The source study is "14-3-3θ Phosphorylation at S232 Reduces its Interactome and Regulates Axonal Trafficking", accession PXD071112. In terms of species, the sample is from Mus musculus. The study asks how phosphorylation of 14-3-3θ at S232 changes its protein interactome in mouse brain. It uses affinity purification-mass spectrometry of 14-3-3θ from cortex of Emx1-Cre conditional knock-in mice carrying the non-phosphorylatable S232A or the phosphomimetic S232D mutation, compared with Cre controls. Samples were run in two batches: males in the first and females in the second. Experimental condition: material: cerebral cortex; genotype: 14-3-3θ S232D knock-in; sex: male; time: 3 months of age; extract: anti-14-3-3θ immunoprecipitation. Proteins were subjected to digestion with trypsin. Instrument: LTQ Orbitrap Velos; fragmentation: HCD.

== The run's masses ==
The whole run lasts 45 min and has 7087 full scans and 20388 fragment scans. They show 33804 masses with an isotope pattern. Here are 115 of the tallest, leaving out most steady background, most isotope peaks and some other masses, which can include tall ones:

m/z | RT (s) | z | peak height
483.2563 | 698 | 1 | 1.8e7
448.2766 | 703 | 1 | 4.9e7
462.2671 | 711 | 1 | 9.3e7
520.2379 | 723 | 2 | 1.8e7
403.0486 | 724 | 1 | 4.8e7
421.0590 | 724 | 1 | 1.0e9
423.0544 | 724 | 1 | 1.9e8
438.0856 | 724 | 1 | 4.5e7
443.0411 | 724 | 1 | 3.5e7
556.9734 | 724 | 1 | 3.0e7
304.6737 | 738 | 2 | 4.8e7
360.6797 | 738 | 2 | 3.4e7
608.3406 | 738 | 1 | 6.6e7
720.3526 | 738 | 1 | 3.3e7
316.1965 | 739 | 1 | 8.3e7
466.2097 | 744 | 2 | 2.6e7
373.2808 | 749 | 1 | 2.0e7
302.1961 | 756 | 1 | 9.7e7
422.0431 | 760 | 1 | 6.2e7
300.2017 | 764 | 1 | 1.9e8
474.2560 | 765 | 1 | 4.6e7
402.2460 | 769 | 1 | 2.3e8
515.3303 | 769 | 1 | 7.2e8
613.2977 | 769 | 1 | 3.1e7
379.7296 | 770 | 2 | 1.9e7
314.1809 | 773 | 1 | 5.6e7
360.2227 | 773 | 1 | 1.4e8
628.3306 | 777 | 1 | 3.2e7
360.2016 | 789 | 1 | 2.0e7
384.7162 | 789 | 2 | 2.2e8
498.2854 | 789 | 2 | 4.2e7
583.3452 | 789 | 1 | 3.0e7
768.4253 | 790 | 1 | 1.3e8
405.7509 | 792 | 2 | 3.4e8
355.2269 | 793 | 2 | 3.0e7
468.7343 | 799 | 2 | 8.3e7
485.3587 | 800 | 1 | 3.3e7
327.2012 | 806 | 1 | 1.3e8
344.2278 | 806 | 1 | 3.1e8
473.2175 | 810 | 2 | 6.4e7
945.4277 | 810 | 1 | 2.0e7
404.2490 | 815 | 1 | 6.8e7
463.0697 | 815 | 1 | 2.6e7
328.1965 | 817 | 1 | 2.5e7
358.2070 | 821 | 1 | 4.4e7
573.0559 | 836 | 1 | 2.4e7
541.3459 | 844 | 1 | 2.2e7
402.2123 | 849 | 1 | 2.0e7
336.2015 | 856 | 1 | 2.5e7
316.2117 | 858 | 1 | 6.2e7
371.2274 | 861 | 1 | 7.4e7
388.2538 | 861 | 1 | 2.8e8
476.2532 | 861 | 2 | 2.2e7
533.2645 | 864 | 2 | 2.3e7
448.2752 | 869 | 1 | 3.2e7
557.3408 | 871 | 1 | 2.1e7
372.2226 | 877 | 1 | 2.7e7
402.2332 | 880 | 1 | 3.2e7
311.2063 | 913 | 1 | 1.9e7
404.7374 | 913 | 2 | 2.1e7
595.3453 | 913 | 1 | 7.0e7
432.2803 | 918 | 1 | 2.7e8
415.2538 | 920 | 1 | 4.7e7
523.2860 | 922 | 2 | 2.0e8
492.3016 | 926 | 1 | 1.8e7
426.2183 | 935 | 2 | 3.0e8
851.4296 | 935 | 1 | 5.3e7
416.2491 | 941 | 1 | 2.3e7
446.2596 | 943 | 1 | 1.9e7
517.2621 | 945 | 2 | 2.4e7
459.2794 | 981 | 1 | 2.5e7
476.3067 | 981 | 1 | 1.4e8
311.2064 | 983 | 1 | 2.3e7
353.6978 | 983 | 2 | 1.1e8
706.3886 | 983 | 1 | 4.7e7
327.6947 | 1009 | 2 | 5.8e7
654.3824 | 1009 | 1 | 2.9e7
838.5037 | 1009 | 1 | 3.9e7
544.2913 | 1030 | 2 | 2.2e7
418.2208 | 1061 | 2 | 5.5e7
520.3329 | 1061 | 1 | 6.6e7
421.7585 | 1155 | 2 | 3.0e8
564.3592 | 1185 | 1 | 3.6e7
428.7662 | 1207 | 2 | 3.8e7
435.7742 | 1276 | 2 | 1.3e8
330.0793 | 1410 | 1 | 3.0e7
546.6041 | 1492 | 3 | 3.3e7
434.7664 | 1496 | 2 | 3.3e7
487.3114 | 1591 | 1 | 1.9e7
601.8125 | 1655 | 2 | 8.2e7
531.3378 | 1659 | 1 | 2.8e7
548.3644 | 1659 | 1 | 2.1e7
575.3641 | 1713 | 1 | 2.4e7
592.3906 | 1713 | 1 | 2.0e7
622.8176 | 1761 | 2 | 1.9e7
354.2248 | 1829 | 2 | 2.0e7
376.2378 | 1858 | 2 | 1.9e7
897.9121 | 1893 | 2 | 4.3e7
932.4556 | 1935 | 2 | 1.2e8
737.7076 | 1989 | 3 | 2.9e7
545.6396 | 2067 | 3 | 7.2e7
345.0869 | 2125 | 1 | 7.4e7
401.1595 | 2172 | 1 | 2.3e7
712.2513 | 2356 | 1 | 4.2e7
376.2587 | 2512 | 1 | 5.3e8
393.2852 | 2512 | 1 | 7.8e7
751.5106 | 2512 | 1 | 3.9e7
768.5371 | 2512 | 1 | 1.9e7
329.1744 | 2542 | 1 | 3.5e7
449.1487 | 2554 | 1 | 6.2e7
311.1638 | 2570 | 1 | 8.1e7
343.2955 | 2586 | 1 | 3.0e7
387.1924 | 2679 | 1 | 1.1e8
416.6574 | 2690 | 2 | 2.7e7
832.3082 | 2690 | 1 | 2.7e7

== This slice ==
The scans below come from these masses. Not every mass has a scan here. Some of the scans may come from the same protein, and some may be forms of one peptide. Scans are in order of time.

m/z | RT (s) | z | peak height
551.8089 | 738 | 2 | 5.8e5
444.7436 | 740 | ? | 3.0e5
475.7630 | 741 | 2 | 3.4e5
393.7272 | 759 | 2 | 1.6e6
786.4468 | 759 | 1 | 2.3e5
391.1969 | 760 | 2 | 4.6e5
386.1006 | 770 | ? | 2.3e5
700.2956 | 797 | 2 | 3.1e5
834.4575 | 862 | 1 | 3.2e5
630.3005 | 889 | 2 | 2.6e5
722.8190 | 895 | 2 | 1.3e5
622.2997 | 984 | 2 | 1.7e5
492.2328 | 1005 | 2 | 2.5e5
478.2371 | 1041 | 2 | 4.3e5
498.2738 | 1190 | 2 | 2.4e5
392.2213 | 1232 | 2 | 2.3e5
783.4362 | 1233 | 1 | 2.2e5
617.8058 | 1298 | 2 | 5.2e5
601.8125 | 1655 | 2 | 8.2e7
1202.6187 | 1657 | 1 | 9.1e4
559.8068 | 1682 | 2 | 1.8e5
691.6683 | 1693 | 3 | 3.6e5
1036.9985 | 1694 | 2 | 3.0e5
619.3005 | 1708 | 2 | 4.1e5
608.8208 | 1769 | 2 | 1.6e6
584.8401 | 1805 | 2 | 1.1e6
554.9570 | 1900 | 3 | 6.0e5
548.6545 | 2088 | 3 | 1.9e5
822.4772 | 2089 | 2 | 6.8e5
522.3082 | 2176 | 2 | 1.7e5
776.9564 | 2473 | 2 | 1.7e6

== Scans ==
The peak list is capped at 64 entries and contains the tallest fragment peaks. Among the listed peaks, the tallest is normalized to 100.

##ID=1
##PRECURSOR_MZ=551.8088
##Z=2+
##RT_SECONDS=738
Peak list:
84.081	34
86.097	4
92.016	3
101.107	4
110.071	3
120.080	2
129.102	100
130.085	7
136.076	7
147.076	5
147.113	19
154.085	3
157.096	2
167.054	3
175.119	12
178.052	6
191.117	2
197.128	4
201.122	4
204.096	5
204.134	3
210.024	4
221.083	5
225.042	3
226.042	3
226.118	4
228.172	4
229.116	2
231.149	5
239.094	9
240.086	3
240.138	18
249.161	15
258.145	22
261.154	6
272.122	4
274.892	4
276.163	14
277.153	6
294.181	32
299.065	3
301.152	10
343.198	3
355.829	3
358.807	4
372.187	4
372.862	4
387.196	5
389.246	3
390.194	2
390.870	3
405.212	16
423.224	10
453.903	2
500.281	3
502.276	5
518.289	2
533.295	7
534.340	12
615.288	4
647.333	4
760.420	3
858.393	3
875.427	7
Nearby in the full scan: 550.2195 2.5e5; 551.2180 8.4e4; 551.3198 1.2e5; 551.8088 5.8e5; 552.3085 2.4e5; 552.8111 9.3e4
Call: VKDIEKENK
ID confidence: 0.90
Ions assigned: y(1)-H2O at 129.102 | imm K-NH3 at 84.081 | y(1) at 147.113 | y(1)-NH3 at 130.085 | y(2) at 261.154 | y(8)^2 at 502.276 | imm L/I at 86.097 | b(2) at 228.172 | y(5) at 647.333 | imm K at 101.107 | y(3)-H2O at 372.187 | y(4)-H2O at 500.281 | b(3) at 343.198 | y(6) at 760.420 | y(4) at 518.289 | y(3) at 390.194

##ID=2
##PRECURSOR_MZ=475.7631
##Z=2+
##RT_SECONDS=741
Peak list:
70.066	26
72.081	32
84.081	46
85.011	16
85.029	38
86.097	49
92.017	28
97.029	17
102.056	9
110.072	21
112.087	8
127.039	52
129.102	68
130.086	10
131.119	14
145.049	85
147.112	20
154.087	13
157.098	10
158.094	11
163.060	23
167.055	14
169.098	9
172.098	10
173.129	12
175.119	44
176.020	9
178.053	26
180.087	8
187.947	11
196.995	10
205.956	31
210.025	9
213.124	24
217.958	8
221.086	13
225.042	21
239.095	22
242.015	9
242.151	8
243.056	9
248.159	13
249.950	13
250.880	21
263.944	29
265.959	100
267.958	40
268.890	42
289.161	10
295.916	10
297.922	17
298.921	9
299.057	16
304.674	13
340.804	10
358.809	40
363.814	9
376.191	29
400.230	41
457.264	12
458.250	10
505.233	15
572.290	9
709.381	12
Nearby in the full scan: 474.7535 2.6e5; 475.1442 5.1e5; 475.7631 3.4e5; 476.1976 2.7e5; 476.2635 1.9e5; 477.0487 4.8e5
Call: IQTAHPAGR
ID confidence: 0.80
Other contenders: other (0.20)
Ions assigned: imm L/I at 86.097 | y(1) at 175.119 | y(4) at 400.230 | imm P at 70.066 | imm H at 110.072 | y(7) at 709.381 | y(1)-NH3 at 158.094 | imm R-NH3 at 112.087 | b(2) at 242.151

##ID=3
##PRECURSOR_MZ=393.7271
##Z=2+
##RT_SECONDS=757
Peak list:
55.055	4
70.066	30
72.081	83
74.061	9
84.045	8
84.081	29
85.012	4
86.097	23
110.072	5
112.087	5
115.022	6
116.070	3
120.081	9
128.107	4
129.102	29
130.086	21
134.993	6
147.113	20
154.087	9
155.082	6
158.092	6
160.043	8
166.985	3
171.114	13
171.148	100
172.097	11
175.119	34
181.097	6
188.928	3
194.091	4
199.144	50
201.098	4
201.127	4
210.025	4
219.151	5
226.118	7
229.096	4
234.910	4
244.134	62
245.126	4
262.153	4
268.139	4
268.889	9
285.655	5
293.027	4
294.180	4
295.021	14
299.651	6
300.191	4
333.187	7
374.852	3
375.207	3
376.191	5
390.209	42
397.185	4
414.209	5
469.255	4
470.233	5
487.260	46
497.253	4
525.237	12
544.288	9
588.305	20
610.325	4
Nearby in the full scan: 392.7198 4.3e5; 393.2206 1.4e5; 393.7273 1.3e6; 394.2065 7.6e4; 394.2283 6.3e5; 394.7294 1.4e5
Call: VVTPGASR
ID confidence: 0.99
Ions assigned: a(2) at 171.148 | imm V at 72.081 | y(5)^2 at 244.134 | b(2) at 199.144 | y(5) at 487.260 | y(4) at 390.209 | y(1) at 175.119 | imm P at 70.066 | y(6) at 588.305 | imm T at 74.061 | int. PGA at 226.118 | y(3) at 333.187 | int. PG at 155.082 | y(1)-NH3 at 158.092 | y(6)-H2O^2 at 285.655 | y(5)-NH3 at 470.233 | imm R-NH3 at 112.087 | y(2)-NH3 at 245.126 | y(2) at 262.153 | b(3) at 300.191 | y(5)-H2O at 469.255

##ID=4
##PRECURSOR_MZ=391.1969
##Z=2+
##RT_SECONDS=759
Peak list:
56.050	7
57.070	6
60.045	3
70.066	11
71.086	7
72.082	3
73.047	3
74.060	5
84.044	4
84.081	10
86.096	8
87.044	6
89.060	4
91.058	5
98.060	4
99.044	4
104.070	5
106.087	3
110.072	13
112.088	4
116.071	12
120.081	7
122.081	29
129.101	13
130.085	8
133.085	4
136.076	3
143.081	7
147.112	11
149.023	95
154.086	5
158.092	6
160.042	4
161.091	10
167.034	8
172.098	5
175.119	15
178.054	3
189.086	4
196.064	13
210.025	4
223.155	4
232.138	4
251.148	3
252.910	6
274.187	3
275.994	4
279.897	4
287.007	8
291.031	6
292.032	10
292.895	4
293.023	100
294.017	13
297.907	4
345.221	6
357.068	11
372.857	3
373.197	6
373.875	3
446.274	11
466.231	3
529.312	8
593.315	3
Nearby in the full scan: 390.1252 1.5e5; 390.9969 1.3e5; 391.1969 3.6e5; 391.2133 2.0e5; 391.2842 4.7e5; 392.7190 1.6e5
Call: STM[+15.9949]TLGR
ID confidence: 0.90
Ions assigned: y(1) at 175.119 | y(4) at 446.274 | a(2) at 161.091 | y(5)-CH4SO at 529.312 | imm L/I at 86.096 | y(3) at 345.221 | y(1)-NH3 at 158.092 | imm T at 74.060 | b(2) at 189.086 | imm R-NH3 at 112.088 | y(2) at 232.138 | a(1) at 60.045 | y(5) at 593.315

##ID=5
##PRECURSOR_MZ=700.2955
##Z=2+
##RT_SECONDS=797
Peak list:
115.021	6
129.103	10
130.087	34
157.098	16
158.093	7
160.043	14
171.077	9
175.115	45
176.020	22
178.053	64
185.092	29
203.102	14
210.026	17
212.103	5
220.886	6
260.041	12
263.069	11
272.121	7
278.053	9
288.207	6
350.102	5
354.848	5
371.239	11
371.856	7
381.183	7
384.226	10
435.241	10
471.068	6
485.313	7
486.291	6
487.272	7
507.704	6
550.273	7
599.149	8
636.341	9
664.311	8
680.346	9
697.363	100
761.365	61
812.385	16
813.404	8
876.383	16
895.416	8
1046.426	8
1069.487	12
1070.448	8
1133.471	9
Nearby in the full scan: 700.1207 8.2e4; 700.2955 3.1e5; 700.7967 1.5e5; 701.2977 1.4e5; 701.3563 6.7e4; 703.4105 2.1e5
Call: TTSSM[+15.9949]DPNDM[+15.9949]LR
ID confidence: 0.99
Ions assigned: y(6)-CH4SO at 697.363 | y(6) at 761.365 | b(2)-H2O at 185.092 | y(7) at 876.383 | b(2) at 203.102 | y(3)-CH4SO at 371.239 | y(3) at 435.241 | y(5) at 664.311 | y(4) at 550.273 | b(3)-H2O at 272.121 | y(1)-NH3 at 158.093 | y(6)^2 at 381.183 | y(2) at 288.207 | int. SM[+15.9949]D at 350.102

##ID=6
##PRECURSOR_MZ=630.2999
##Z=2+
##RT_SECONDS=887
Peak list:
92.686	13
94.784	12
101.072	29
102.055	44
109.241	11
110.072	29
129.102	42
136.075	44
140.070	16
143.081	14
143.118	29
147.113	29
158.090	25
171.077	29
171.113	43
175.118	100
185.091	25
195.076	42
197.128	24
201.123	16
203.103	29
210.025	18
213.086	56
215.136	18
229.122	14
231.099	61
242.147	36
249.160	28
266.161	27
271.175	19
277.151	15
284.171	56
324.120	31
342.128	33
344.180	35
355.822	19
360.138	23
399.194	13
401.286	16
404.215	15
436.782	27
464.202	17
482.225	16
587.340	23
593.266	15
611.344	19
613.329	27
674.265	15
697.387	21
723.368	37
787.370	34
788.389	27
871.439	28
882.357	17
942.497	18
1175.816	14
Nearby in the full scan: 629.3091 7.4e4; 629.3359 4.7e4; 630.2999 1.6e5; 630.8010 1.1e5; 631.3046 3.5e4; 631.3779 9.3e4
Call: ETEILQM[+15.9949]DHK
ID confidence: 0.99
Ions assigned: b(2) at 231.099 | b(2)-H2O at 213.086 | y(2) at 284.171 | a(1) at 102.055 | y(1)-H2O at 129.102 | int. TEI at 344.180 | y(6) at 787.370 | b(3)-H2O at 342.128 | y(1) at 147.113 | a(2) at 203.103 | imm H at 110.072 | imm Q at 101.072 | y(2)-H2O at 266.161 | b(3) at 360.138 | y(3) at 399.194

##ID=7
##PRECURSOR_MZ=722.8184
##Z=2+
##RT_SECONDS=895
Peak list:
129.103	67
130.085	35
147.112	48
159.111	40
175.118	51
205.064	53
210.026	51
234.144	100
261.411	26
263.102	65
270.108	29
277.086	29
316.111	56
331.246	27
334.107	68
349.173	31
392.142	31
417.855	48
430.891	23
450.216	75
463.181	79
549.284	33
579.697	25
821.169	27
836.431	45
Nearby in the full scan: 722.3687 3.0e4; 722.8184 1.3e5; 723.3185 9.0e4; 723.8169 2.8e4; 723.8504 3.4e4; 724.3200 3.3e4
Call: M[+15.9949]GEM[+15.9949]QLSSVTDSK
ID confidence: 0.99
Ions assigned: y(2) at 234.144 | y(4) at 450.216 | b(3) at 334.107 | y(1)-H2O at 129.103 | b(2) at 205.064 | y(1) at 147.112 | y(8) at 836.431 | y(1)-NH3 at 130.085 | y(5) at 549.284 | y(3) at 349.173 | int. EM[+15.9949] at 277.086 | b(3)-CH4SO at 270.108

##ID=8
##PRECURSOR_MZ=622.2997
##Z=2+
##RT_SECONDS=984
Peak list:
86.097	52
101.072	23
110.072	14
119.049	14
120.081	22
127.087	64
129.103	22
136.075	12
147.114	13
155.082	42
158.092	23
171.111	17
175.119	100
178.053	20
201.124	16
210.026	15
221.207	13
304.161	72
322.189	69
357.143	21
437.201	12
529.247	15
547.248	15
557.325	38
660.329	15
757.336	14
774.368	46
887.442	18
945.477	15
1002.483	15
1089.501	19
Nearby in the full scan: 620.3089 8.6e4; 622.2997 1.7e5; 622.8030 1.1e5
Call: GPSDINLQDER
ID confidence: 0.99
Ions assigned: y(1) at 175.119 | y(2) at 304.161 | a(2) at 127.087 | imm L/I at 86.097 | y(6) at 774.368 | b(2) at 155.082 | y(1)-NH3 at 158.092 | imm Q at 101.072 | b(4) at 357.143 | y(9) at 1089.501 | y(7) at 887.442 | y(4)-H2O at 529.247 | y(8) at 1002.483 | y(5) at 660.329 | y(4) at 547.248 | y(6)-NH3 at 757.336

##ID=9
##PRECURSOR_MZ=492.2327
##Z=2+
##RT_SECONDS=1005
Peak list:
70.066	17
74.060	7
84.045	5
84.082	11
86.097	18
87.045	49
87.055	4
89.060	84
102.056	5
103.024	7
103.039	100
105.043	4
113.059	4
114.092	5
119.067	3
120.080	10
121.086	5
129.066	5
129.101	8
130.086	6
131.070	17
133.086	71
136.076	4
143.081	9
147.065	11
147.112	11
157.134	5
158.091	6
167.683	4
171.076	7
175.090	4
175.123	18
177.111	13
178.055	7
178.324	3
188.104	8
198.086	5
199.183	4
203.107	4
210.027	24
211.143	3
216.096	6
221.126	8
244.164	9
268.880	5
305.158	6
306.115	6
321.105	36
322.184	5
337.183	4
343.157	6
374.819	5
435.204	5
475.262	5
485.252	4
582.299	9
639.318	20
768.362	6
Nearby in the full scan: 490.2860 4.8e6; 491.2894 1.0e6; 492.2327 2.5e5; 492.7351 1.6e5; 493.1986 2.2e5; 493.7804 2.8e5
Call: NTEGPYFR
ID confidence: 0.99
Ions assigned: y(5) at 639.318 | imm P at 70.066 | imm F at 120.080 | y(4) at 582.299 | a(2) at 188.104 | imm T at 74.060 | b(2) at 216.096 | y(1)-NH3 at 158.091 | y(6) at 768.362 | y(2)-NH3 at 305.158 | y(2) at 322.184 | b(2)-H2O at 198.086 | y(7)^2 at 435.204 | imm E-H2O at 84.045 | a(1) at 87.055 | y(3) at 485.252 | imm Y at 136.076

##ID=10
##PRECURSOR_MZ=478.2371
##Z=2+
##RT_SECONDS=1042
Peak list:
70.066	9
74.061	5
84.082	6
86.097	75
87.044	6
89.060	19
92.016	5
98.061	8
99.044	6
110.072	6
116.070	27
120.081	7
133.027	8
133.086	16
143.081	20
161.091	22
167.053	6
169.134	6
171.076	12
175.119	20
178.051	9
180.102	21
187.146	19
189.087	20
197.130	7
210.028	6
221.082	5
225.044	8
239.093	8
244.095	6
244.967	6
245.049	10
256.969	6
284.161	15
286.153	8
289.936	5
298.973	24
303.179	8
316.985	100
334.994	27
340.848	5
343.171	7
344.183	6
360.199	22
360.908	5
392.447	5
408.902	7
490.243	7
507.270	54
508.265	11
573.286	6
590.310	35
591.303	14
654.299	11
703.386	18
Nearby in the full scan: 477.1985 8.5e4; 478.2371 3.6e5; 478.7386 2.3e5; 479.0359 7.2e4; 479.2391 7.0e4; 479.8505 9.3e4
Call: STLM[+15.9949]FGQR
ID confidence: 0.99
Ions assigned: imm L/I at 86.097 | y(4) at 507.270 | y(3) at 360.199 | a(2) at 161.091 | y(1) at 175.119 | b(2) at 189.087 | y(6)-CH4SO at 703.386 | b(3)-H2O at 284.161 | b(2)-H2O at 171.076 | y(5) at 654.299 | y(2)-NH3 at 286.153 | y(2) at 303.179 | imm F at 120.081 | y(4)-NH3 at 490.243 | y(3)-NH3 at 343.171 | imm T at 74.061

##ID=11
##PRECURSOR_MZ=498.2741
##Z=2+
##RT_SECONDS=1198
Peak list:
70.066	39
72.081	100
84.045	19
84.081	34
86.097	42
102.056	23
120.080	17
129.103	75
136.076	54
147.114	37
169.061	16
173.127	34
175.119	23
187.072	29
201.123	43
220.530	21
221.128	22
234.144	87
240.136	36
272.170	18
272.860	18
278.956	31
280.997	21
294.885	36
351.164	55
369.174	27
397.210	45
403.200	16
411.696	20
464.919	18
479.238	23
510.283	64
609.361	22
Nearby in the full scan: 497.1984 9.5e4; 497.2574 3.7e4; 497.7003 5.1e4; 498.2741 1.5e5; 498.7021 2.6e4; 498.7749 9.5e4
Call: EGVTVLYSK
ID confidence: 0.99
Ions assigned: imm V at 72.081 | y(2) at 234.144 | y(1)-H2O at 129.103 | y(4) at 510.283 | imm Y at 136.076 | y(3) at 397.210 | int. VT at 201.123 | imm L/I at 86.097 | y(1) at 147.114 | int. VT-CO at 173.127 | imm K-NH3 at 84.081 | b(2) at 187.072 | b(4)-H2O at 369.174 | a(1) at 102.056 | y(5) at 609.361 | imm E-H2O at 84.045 | b(2)-H2O at 169.061

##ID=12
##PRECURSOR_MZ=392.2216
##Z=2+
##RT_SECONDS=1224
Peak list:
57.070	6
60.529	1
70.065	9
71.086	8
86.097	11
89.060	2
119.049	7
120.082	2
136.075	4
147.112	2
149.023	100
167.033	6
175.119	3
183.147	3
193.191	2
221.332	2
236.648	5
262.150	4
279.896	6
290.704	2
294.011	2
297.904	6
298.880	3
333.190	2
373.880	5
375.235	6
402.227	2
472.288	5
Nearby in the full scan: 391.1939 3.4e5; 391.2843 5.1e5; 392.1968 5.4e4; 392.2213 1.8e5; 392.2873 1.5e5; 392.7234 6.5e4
Call: [-17.0265]-QSLPLSR
ID confidence: 0.98
Ions assigned: imm L/I at 86.097 | imm P at 70.065 | y(3) at 375.235 | y(4)^2 at 236.648 | y(4) at 472.288 | y(2) at 262.150 | y(1) at 175.119

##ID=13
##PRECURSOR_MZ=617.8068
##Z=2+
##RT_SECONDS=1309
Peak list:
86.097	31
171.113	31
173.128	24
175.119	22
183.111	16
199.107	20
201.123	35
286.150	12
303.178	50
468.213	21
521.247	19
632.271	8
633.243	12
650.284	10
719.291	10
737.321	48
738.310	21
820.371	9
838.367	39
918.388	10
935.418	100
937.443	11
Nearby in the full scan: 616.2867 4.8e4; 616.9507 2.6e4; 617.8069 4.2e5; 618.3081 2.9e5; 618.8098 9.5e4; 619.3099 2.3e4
Call: LSVPTSEW[+31.9898]QR
ID confidence: 0.90
Ions assigned: y(7) at 935.418 | y(2) at 303.178 | y(5) at 737.321 | y(6) at 838.367 | b(2) at 201.123 | int. PT-CO at 171.113 | imm L/I at 86.097 | a(2) at 173.128 | y(1) at 175.119 | y(7)^2 at 468.213 | int. PT at 199.107 | y(3) at 521.247 | b(2)-H2O at 183.111 | y(2)-NH3 at 286.150 | y(7)-NH3 at 918.388 | y(4) at 650.284 | y(4)-H2O at 632.271

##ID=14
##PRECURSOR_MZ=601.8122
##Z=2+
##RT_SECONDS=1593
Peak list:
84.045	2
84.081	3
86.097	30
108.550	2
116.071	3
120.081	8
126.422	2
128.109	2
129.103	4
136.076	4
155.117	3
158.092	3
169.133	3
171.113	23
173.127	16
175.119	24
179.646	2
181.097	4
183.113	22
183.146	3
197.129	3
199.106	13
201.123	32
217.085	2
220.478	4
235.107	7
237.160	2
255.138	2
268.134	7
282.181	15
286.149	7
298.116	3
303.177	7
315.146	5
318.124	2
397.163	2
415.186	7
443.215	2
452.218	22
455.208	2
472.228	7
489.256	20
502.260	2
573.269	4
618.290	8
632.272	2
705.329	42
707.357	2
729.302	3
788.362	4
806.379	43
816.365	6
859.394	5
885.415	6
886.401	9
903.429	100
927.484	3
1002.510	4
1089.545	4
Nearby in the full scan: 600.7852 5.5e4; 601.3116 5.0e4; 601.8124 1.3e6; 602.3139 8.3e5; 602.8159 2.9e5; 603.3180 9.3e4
Compared with scan 13, this peptide measures about 31.99 Da lighter. The peaks in common include scan 13's b(2), y(1) and y(2). Moved by the same mass, divided by the ion's charge: that scan's y(3) to 489.256, y(5) to 705.329, y(6) to 806.379, y(7) to 903.429, y(7)^2 to 452.218.
Call: LSVPTSEWQR
ID confidence: 0.99
Ions assigned: y(7) at 903.429 | y(6) at 806.379 | y(5) at 705.329 | b(2) at 201.123 | imm L/I at 86.097 | y(1) at 175.119 | int. PT-CO at 171.113 | b(2)-H2O at 183.113 | y(7)^2 at 452.218 | y(3) at 489.256 | a(2) at 173.127 | b(3)-H2O at 282.181 | int. PT at 199.106 | y(7)-NH3 at 886.401 | y(2)-NH3 at 286.149 | y(2) at 303.177 | y(3)-NH3 at 472.228 | y(7)-H2O at 885.415 | int. WQ at 315.146 | y(6)-H2O at 788.362 | int. PT-H2O at 181.097 | y(1)-NH3 at 158.092 | int. VP-CO at 169.133 | int. VP at 197.129 | y(7)-H2O^2 at 443.215 | imm E-H2O at 84.045

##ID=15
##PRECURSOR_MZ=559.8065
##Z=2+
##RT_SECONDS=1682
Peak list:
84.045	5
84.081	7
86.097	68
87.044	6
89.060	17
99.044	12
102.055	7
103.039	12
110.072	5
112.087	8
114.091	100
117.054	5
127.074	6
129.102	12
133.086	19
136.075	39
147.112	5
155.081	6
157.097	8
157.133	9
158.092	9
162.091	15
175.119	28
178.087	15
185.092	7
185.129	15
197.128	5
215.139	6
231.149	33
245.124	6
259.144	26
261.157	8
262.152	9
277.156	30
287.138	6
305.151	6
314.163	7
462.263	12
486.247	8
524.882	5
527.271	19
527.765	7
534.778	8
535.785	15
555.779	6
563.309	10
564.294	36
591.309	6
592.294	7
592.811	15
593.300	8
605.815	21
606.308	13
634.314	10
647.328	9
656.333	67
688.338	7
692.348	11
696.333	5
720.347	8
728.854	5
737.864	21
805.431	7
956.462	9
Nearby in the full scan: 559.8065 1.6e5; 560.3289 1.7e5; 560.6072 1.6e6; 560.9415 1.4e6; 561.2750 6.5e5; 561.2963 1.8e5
Call: IAELESLTSR
ID confidence: 0.99
Ions assigned: imm L/I at 86.097 | y(1) at 175.119 | b(2) at 185.129 | y(6) at 692.348 | y(5) at 563.309 | y(2) at 262.152 | y(1)-NH3 at 158.092 | a(2) at 157.133 | imm R-NH3 at 112.087 | imm E at 102.055 | y(7) at 805.431 | b(3) at 314.163 | y(2)-NH3 at 245.124 | imm E-H2O at 84.045

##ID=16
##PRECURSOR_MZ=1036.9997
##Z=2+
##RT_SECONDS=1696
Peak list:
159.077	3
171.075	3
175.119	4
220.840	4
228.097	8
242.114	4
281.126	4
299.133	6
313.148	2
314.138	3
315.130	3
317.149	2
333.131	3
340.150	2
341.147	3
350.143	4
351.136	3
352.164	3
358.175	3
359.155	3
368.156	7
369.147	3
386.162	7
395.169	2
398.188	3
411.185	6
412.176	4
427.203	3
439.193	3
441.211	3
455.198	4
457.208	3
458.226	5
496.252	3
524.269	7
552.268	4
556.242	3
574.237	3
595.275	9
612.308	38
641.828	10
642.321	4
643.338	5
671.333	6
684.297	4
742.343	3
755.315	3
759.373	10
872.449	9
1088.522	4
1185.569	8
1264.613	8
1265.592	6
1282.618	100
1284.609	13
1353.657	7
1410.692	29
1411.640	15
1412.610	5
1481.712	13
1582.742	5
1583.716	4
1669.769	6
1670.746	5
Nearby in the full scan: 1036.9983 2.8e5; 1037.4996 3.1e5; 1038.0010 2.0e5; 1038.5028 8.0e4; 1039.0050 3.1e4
Call: STGSASTAGAPPSELFPGPGER
ID confidence: 0.90
Ions assigned: y(12) at 1282.618 | y(6) at 612.308 | y(14) at 1410.692 | y(15) at 1481.712 | y(7) at 759.373 | y(12)^2 at 641.828 | y(8) at 872.449 | y(6)-NH3 at 595.275 | y(11) at 1185.569 | y(12)-H2O at 1264.613 | b(3)-H2O at 228.097 | y(13) at 1353.657 | b(5)-H2O at 386.162 | y(12)-NH3 at 1265.592 | int. PPSELF at 671.333 | y(17) at 1669.769 | y(16) at 1582.742 | y(4) at 458.226 | y(1) at 175.119 | y(10) at 1088.522 | y(7)-NH3 at 742.343 | b(2)-H2O at 171.075 | b(7)-H2O at 574.237 | y(4)-NH3 at 441.211 | b(4)-H2O at 315.130 | b(4) at 333.131

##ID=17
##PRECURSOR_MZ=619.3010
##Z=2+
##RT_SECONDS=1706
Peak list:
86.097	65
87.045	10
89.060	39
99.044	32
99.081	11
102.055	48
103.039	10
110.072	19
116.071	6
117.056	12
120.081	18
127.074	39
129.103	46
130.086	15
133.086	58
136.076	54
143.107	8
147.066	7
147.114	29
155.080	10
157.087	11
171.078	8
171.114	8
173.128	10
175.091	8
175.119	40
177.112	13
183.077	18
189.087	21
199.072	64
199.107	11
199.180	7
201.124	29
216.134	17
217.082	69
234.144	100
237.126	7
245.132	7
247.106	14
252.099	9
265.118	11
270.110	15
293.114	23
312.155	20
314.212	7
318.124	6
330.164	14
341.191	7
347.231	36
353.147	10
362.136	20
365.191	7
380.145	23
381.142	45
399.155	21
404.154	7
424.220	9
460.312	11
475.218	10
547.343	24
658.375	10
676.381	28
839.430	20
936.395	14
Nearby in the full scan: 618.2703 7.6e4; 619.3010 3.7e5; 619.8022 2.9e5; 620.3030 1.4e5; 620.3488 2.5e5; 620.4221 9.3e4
Call: [-17.0265]-QASEYESLISK
ID confidence: 0.99
Ions assigned: y(2) at 234.144 | imm L/I at 86.097 | imm Y at 136.076 | imm E at 102.055 | y(1)-H2O at 129.103 | b(4)-H2O at 381.142 | y(3) at 347.231 | y(1) at 147.114 | y(6) at 676.381 | y(5) at 547.343 | int. SEY at 380.145 | b(4) at 399.155 | int. ESL-H2O at 312.155 | int. SEY-H2O at 362.136 | b(2) at 183.077 | y(2)-H2O at 216.134 | y(1)-NH3 at 130.086 | b(3) at 270.110 | int. ESL at 330.164 | y(4) at 460.312 | y(6)-H2O at 658.375 | a(2) at 155.080 | b(3)-H2O at 252.099

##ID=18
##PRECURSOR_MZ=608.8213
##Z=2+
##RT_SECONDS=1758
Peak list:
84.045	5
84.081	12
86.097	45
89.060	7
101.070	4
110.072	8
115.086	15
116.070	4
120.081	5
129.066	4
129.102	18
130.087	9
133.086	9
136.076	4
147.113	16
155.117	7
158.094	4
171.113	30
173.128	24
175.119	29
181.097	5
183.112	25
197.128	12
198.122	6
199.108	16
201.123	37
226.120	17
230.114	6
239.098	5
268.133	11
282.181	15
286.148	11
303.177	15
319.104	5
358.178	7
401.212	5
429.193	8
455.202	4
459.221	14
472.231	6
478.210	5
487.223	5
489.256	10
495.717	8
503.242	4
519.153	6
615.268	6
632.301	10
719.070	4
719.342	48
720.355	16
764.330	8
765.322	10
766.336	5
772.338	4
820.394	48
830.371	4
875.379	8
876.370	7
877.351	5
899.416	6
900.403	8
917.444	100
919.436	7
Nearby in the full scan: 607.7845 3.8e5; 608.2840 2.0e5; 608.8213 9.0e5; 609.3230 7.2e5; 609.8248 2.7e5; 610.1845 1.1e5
Compared with scan 14, the neutral mass is about 14.02 Da heavier. Recurring here: that scan's b(2), y(1), y(2) and y(3). Shifted by that mass, divided by the ion's charge: scan 14's y(5) to 719.342, y(6) to 820.394, y(7) to 917.444, y(7)^2 to 459.221.
Call: LSVPTSE[+14.0157]WQR
ID confidence: 0.90
Ions assigned: y(7) at 917.444 | y(6) at 820.394 | y(5) at 719.342 | imm L/I at 86.097 | b(2) at 201.123 | int. PT-CO at 171.113 | y(1) at 175.119 | b(2)-H2O at 183.112 | a(2) at 173.128 | int. PT at 199.108 | y(2) at 303.177 | b(3)-H2O at 282.181 | y(7)^2 at 459.221 | int. VP at 197.128 | y(2)-NH3 at 286.148 | y(3) at 489.256 | int. PTSE[+14.0157] at 429.193 | y(3)-NH3 at 472.231 | imm Q-NH3 at 84.045 | int. PT-H2O at 181.097 | y(1)-NH3 at 158.094 | imm Q at 101.070

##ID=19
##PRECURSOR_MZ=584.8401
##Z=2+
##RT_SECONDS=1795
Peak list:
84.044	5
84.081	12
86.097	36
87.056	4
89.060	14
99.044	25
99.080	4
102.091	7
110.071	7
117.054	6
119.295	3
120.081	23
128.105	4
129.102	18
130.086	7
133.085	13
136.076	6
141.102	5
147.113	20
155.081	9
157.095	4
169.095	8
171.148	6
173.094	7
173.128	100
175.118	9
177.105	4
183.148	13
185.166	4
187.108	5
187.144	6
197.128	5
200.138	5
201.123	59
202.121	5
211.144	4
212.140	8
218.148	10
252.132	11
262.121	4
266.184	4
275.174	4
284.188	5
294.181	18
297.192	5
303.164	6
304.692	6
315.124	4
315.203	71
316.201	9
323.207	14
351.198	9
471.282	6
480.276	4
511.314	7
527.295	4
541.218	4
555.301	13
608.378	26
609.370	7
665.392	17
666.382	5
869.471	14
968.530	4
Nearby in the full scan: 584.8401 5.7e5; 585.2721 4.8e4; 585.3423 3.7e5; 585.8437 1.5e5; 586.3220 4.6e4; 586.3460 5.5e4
Call: SLVGFGPPVPAK
ID confidence: 0.99
Ions assigned: a(2) at 173.128 | y(3) at 315.203 | b(2) at 201.123 | imm L/I at 86.097 | y(6) at 608.378 | imm F at 120.081 | y(1) at 147.113 | y(1)-H2O at 129.102 | int. PPV at 294.181 | y(7) at 665.392 | y(9) at 869.471 | imm K-NH3 at 84.081 | int. GPP at 252.132 | y(2) at 218.148 | int. GP at 155.081 | int. PA at 169.095 | y(5) at 511.314 | y(1)-NH3 at 130.086 | y(6)^2 at 304.692 | y(2)-H2O at 200.138 | int. PV at 197.128 | y(3)-H2O at 297.192 | int. PA-CO at 141.102 | int. VG at 157.095

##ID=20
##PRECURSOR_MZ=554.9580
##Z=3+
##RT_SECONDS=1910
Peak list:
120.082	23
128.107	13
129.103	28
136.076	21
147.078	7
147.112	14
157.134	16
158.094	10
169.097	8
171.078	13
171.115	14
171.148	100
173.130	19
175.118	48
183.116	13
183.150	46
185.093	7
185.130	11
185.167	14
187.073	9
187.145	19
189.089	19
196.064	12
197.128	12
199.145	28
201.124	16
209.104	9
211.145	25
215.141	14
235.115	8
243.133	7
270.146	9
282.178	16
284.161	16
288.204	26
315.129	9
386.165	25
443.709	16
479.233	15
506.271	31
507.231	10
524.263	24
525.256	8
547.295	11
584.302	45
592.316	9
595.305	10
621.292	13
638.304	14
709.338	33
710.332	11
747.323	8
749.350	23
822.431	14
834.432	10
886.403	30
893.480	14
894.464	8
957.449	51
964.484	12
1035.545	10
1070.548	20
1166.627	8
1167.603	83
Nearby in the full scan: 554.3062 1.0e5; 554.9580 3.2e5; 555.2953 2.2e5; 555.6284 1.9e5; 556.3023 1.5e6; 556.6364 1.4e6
Call: VTLGEQAAALANPHDR
ID confidence: 0.99
Ions assigned: y(1) at 175.118 | y(6) at 709.338 | y(4) at 524.263 | a(2) at 173.130 | b(2) at 201.124 | y(7) at 822.431 | y(5) at 638.304 | b(2)-H2O at 183.116 | y(9) at 964.484 | y(1)-NH3 at 158.094 | y(10) at 1035.545 | y(4)-NH3 at 507.231

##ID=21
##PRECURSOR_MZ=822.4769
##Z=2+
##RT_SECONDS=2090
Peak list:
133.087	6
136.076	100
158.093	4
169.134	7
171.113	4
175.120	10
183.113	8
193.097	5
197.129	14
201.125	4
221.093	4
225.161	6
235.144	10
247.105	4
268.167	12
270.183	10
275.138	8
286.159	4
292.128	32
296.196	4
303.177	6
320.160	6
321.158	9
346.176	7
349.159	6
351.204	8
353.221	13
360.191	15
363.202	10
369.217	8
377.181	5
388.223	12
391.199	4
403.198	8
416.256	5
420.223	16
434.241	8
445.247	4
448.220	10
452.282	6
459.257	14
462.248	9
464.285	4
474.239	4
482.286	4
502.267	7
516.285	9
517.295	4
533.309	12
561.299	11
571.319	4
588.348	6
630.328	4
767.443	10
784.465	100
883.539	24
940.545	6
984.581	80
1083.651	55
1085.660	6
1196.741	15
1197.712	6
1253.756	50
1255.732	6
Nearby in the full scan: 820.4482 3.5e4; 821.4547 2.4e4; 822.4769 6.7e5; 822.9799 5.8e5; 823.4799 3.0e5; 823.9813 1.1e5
Call: AGYVGLVTVPVATLAGR
ID confidence: 0.99
Ions assigned: imm Y at 136.076 | y(8) at 784.465 | y(10) at 984.581 | y(11) at 1083.651 | y(13) at 1253.756 | b(3) at 292.128 | y(9) at 883.539 | a(5) at 420.223 | y(12) at 1196.741 | int. VP at 197.129 | int. PVA at 268.167 | a(6) at 533.309 | b(6) at 561.299 | int. VGL at 270.183 | y(8)-NH3 at 767.443 | b(5) at 448.220 | a(4) at 363.202 | y(1) at 175.120 | int. VT-H2O at 183.113 | int. VP-CO at 169.134 | y(6) at 588.348 | int. GYV at 320.160 | y(3) at 303.177 | int. GY-CO at 193.097 | y(4) at 416.256 | int. GYVG at 377.181 | b(4) at 391.199 | int. GY at 221.093 | int. VT at 201.125 | int. VPV at 296.196 | y(1)-NH3 at 158.093 | y(6)-NH3 at 571.319 | int. GL at 171.113

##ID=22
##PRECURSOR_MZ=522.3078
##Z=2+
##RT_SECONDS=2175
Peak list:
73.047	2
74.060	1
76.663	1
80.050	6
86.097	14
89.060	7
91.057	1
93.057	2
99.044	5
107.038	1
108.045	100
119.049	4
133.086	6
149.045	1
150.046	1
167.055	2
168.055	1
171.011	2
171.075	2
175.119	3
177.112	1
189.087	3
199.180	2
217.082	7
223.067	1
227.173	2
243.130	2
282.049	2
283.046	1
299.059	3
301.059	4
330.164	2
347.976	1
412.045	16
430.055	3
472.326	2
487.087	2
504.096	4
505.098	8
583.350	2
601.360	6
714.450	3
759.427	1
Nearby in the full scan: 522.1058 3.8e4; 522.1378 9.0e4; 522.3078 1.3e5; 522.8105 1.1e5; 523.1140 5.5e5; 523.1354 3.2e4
Call: TDLIELLAR
ID confidence: 0.98
Ions assigned: imm L/I at 86.097 | b(2) at 217.082 | y(5) at 601.360 | y(1) at 175.119 | y(6) at 714.450 | a(2) at 189.087 | y(4) at 472.326 | y(5)-H2O at 583.350 | b(3) at 330.164 | a(1) at 74.060

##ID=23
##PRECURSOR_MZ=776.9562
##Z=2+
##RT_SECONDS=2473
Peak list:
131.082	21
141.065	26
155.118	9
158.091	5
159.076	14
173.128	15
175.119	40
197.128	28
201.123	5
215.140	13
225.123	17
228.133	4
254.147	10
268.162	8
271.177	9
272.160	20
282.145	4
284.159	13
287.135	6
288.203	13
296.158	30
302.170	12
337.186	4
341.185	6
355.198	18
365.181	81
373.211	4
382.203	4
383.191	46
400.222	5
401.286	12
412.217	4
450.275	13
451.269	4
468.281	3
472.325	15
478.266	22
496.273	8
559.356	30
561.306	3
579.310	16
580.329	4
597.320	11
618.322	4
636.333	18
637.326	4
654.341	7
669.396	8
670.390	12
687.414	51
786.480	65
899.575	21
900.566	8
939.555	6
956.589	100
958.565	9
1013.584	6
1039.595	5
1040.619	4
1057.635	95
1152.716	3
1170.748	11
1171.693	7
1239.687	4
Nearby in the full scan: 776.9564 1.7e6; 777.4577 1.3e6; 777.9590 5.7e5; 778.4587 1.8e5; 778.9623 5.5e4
Call: [-17.0265]-QIASLTGLVQSALLR
ID confidence: 0.99
Ions assigned: y(9) at 956.589 | y(10) at 1057.635 | b(4)-H2O at 365.181 | y(7) at 786.480 | y(6) at 687.414 | b(4) at 383.191 | y(1) at 175.119 | b(3) at 296.158 | y(5) at 559.356 | a(2) at 197.128 | int. AS-H2O at 141.065 | b(5)-H2O at 478.266 | y(8) at 899.575 | int. AS-CO at 131.082 | int. IAS at 272.160 | b(7)-H2O at 636.333 | a(4) at 355.198 | b(2) at 225.123 | b(6)-H2O at 579.310 | y(4) at 472.325 | int. SL-CO at 173.128 | int. AS at 159.076 | int. SLT-H2O at 284.159 | y(2) at 288.203 | int. LT at 215.140 | int. SLT at 302.170 | y(6)-NH3 at 670.390 | y(3) at 401.286 | b(6) at 597.320 | int. IAS-H2O at 254.147 | y(2)-NH3 at 271.177 | b(5) at 496.273 | y(6)-H2O at 669.396 | a(3) at 268.162 | b(7) at 654.341 | int. QSA at 287.135 | y(9)-NH3 at 939.555 | int. SL at 201.123 | int. QSAL at 400.222 | y(1)-NH3 at 158.091 | int. VQ at 228.133 | b(7)-NH3 at 637.326 | y(10)-NH3 at 1040.619 | a(5) at 468.281 | y(11)-H2O at 1152.716

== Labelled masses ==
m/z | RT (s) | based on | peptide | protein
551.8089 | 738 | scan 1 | VKDIEKENK | Ccdc88a
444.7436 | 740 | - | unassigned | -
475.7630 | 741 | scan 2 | IQTAHPAGR (uncertain) | Fryl, if the peptide is right
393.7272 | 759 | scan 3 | VVTPGASR | Srcin1
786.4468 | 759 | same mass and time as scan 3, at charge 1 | VVTPGASR | Srcin1
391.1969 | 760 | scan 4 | STM[+15.9949]TLGR | Erc1
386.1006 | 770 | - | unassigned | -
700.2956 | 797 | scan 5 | TTSSM[+15.9949]DPNDM[+15.9949]LR | Mark1
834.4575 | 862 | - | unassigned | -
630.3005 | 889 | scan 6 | ETEILQM[+15.9949]DHK | Ccdc88a
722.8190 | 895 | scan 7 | M[+15.9949]GEM[+15.9949]QLSSVTDSK | Tiam1
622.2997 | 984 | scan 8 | GPSDINLQDER | Arhgap23
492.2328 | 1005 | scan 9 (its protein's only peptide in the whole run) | NTEGPYFR | Adam22 (rests on one peptide)
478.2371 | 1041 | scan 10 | STLM[+15.9949]FGQR | Kif5c (or a close relative)
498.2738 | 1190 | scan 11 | EGVTVLYSK | Herc1
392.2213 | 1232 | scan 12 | [-17.0265]-QSLPLSR | Srcin1
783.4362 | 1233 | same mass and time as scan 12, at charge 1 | [-17.0265]-QSLPLSR | Srcin1
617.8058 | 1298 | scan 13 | LSVPTSEW[+31.9898]QR | -
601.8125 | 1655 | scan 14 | LSVPTSEWQR | -
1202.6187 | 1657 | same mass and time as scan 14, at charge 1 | LSVPTSEWQR | -
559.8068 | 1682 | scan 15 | IAELESLTSR | Erc1
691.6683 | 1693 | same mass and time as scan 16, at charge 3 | STGSASTAGAPPSELFPGPGER | Srcin1
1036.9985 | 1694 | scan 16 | STGSASTAGAPPSELFPGPGER | Srcin1
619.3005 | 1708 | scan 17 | [-17.0265]-QASEYESLISK | Ccdc88a
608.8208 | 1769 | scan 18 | LSVPTSE[+14.0157]WQR | -
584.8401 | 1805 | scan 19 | SLVGFGPPVPAK | Srcin1
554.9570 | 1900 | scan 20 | VTLGEQAAALANPHDR | Herc1
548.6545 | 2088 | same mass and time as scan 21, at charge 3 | AGYVGLVTVPVATLAGR | Syngap1
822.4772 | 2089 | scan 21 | AGYVGLVTVPVATLAGR | Syngap1
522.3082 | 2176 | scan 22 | TDLIELLAR | Fryl
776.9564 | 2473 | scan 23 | [-17.0265]-QIASLTGLVQSALLR | Srcin1

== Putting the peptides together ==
- Scans 1, 6 and 17: 3 peptides of Girdin (Ccdc88a, Q5SNZ0). These scans cover residues 582-590, 1170-1180 and 1260-1269 of its 1873 residues.
- Scans 3, 12, 16, 19 and 23: 5 peptides of SRC kinase signaling inhibitor 1 (Srcin1, Q9QWI6). These scans cover residues 232-238, 595-628, 642-656 and 1168-1175 of its 1250 residues.
- Scans 4 and 15: 2 peptides of ELKS/Rab6-interacting/CAST family member 1 (Erc1, Q99MI1). These scans cover residues 87-93 and 779-788 of its 1120 residues.
- Scans 11 and 20: 2 peptides of HECT-type E3 ubiquitin transferase (Herc1, E9PZP8). These scans cover residues 32-40 and 3153-3168 of its 4859 residues.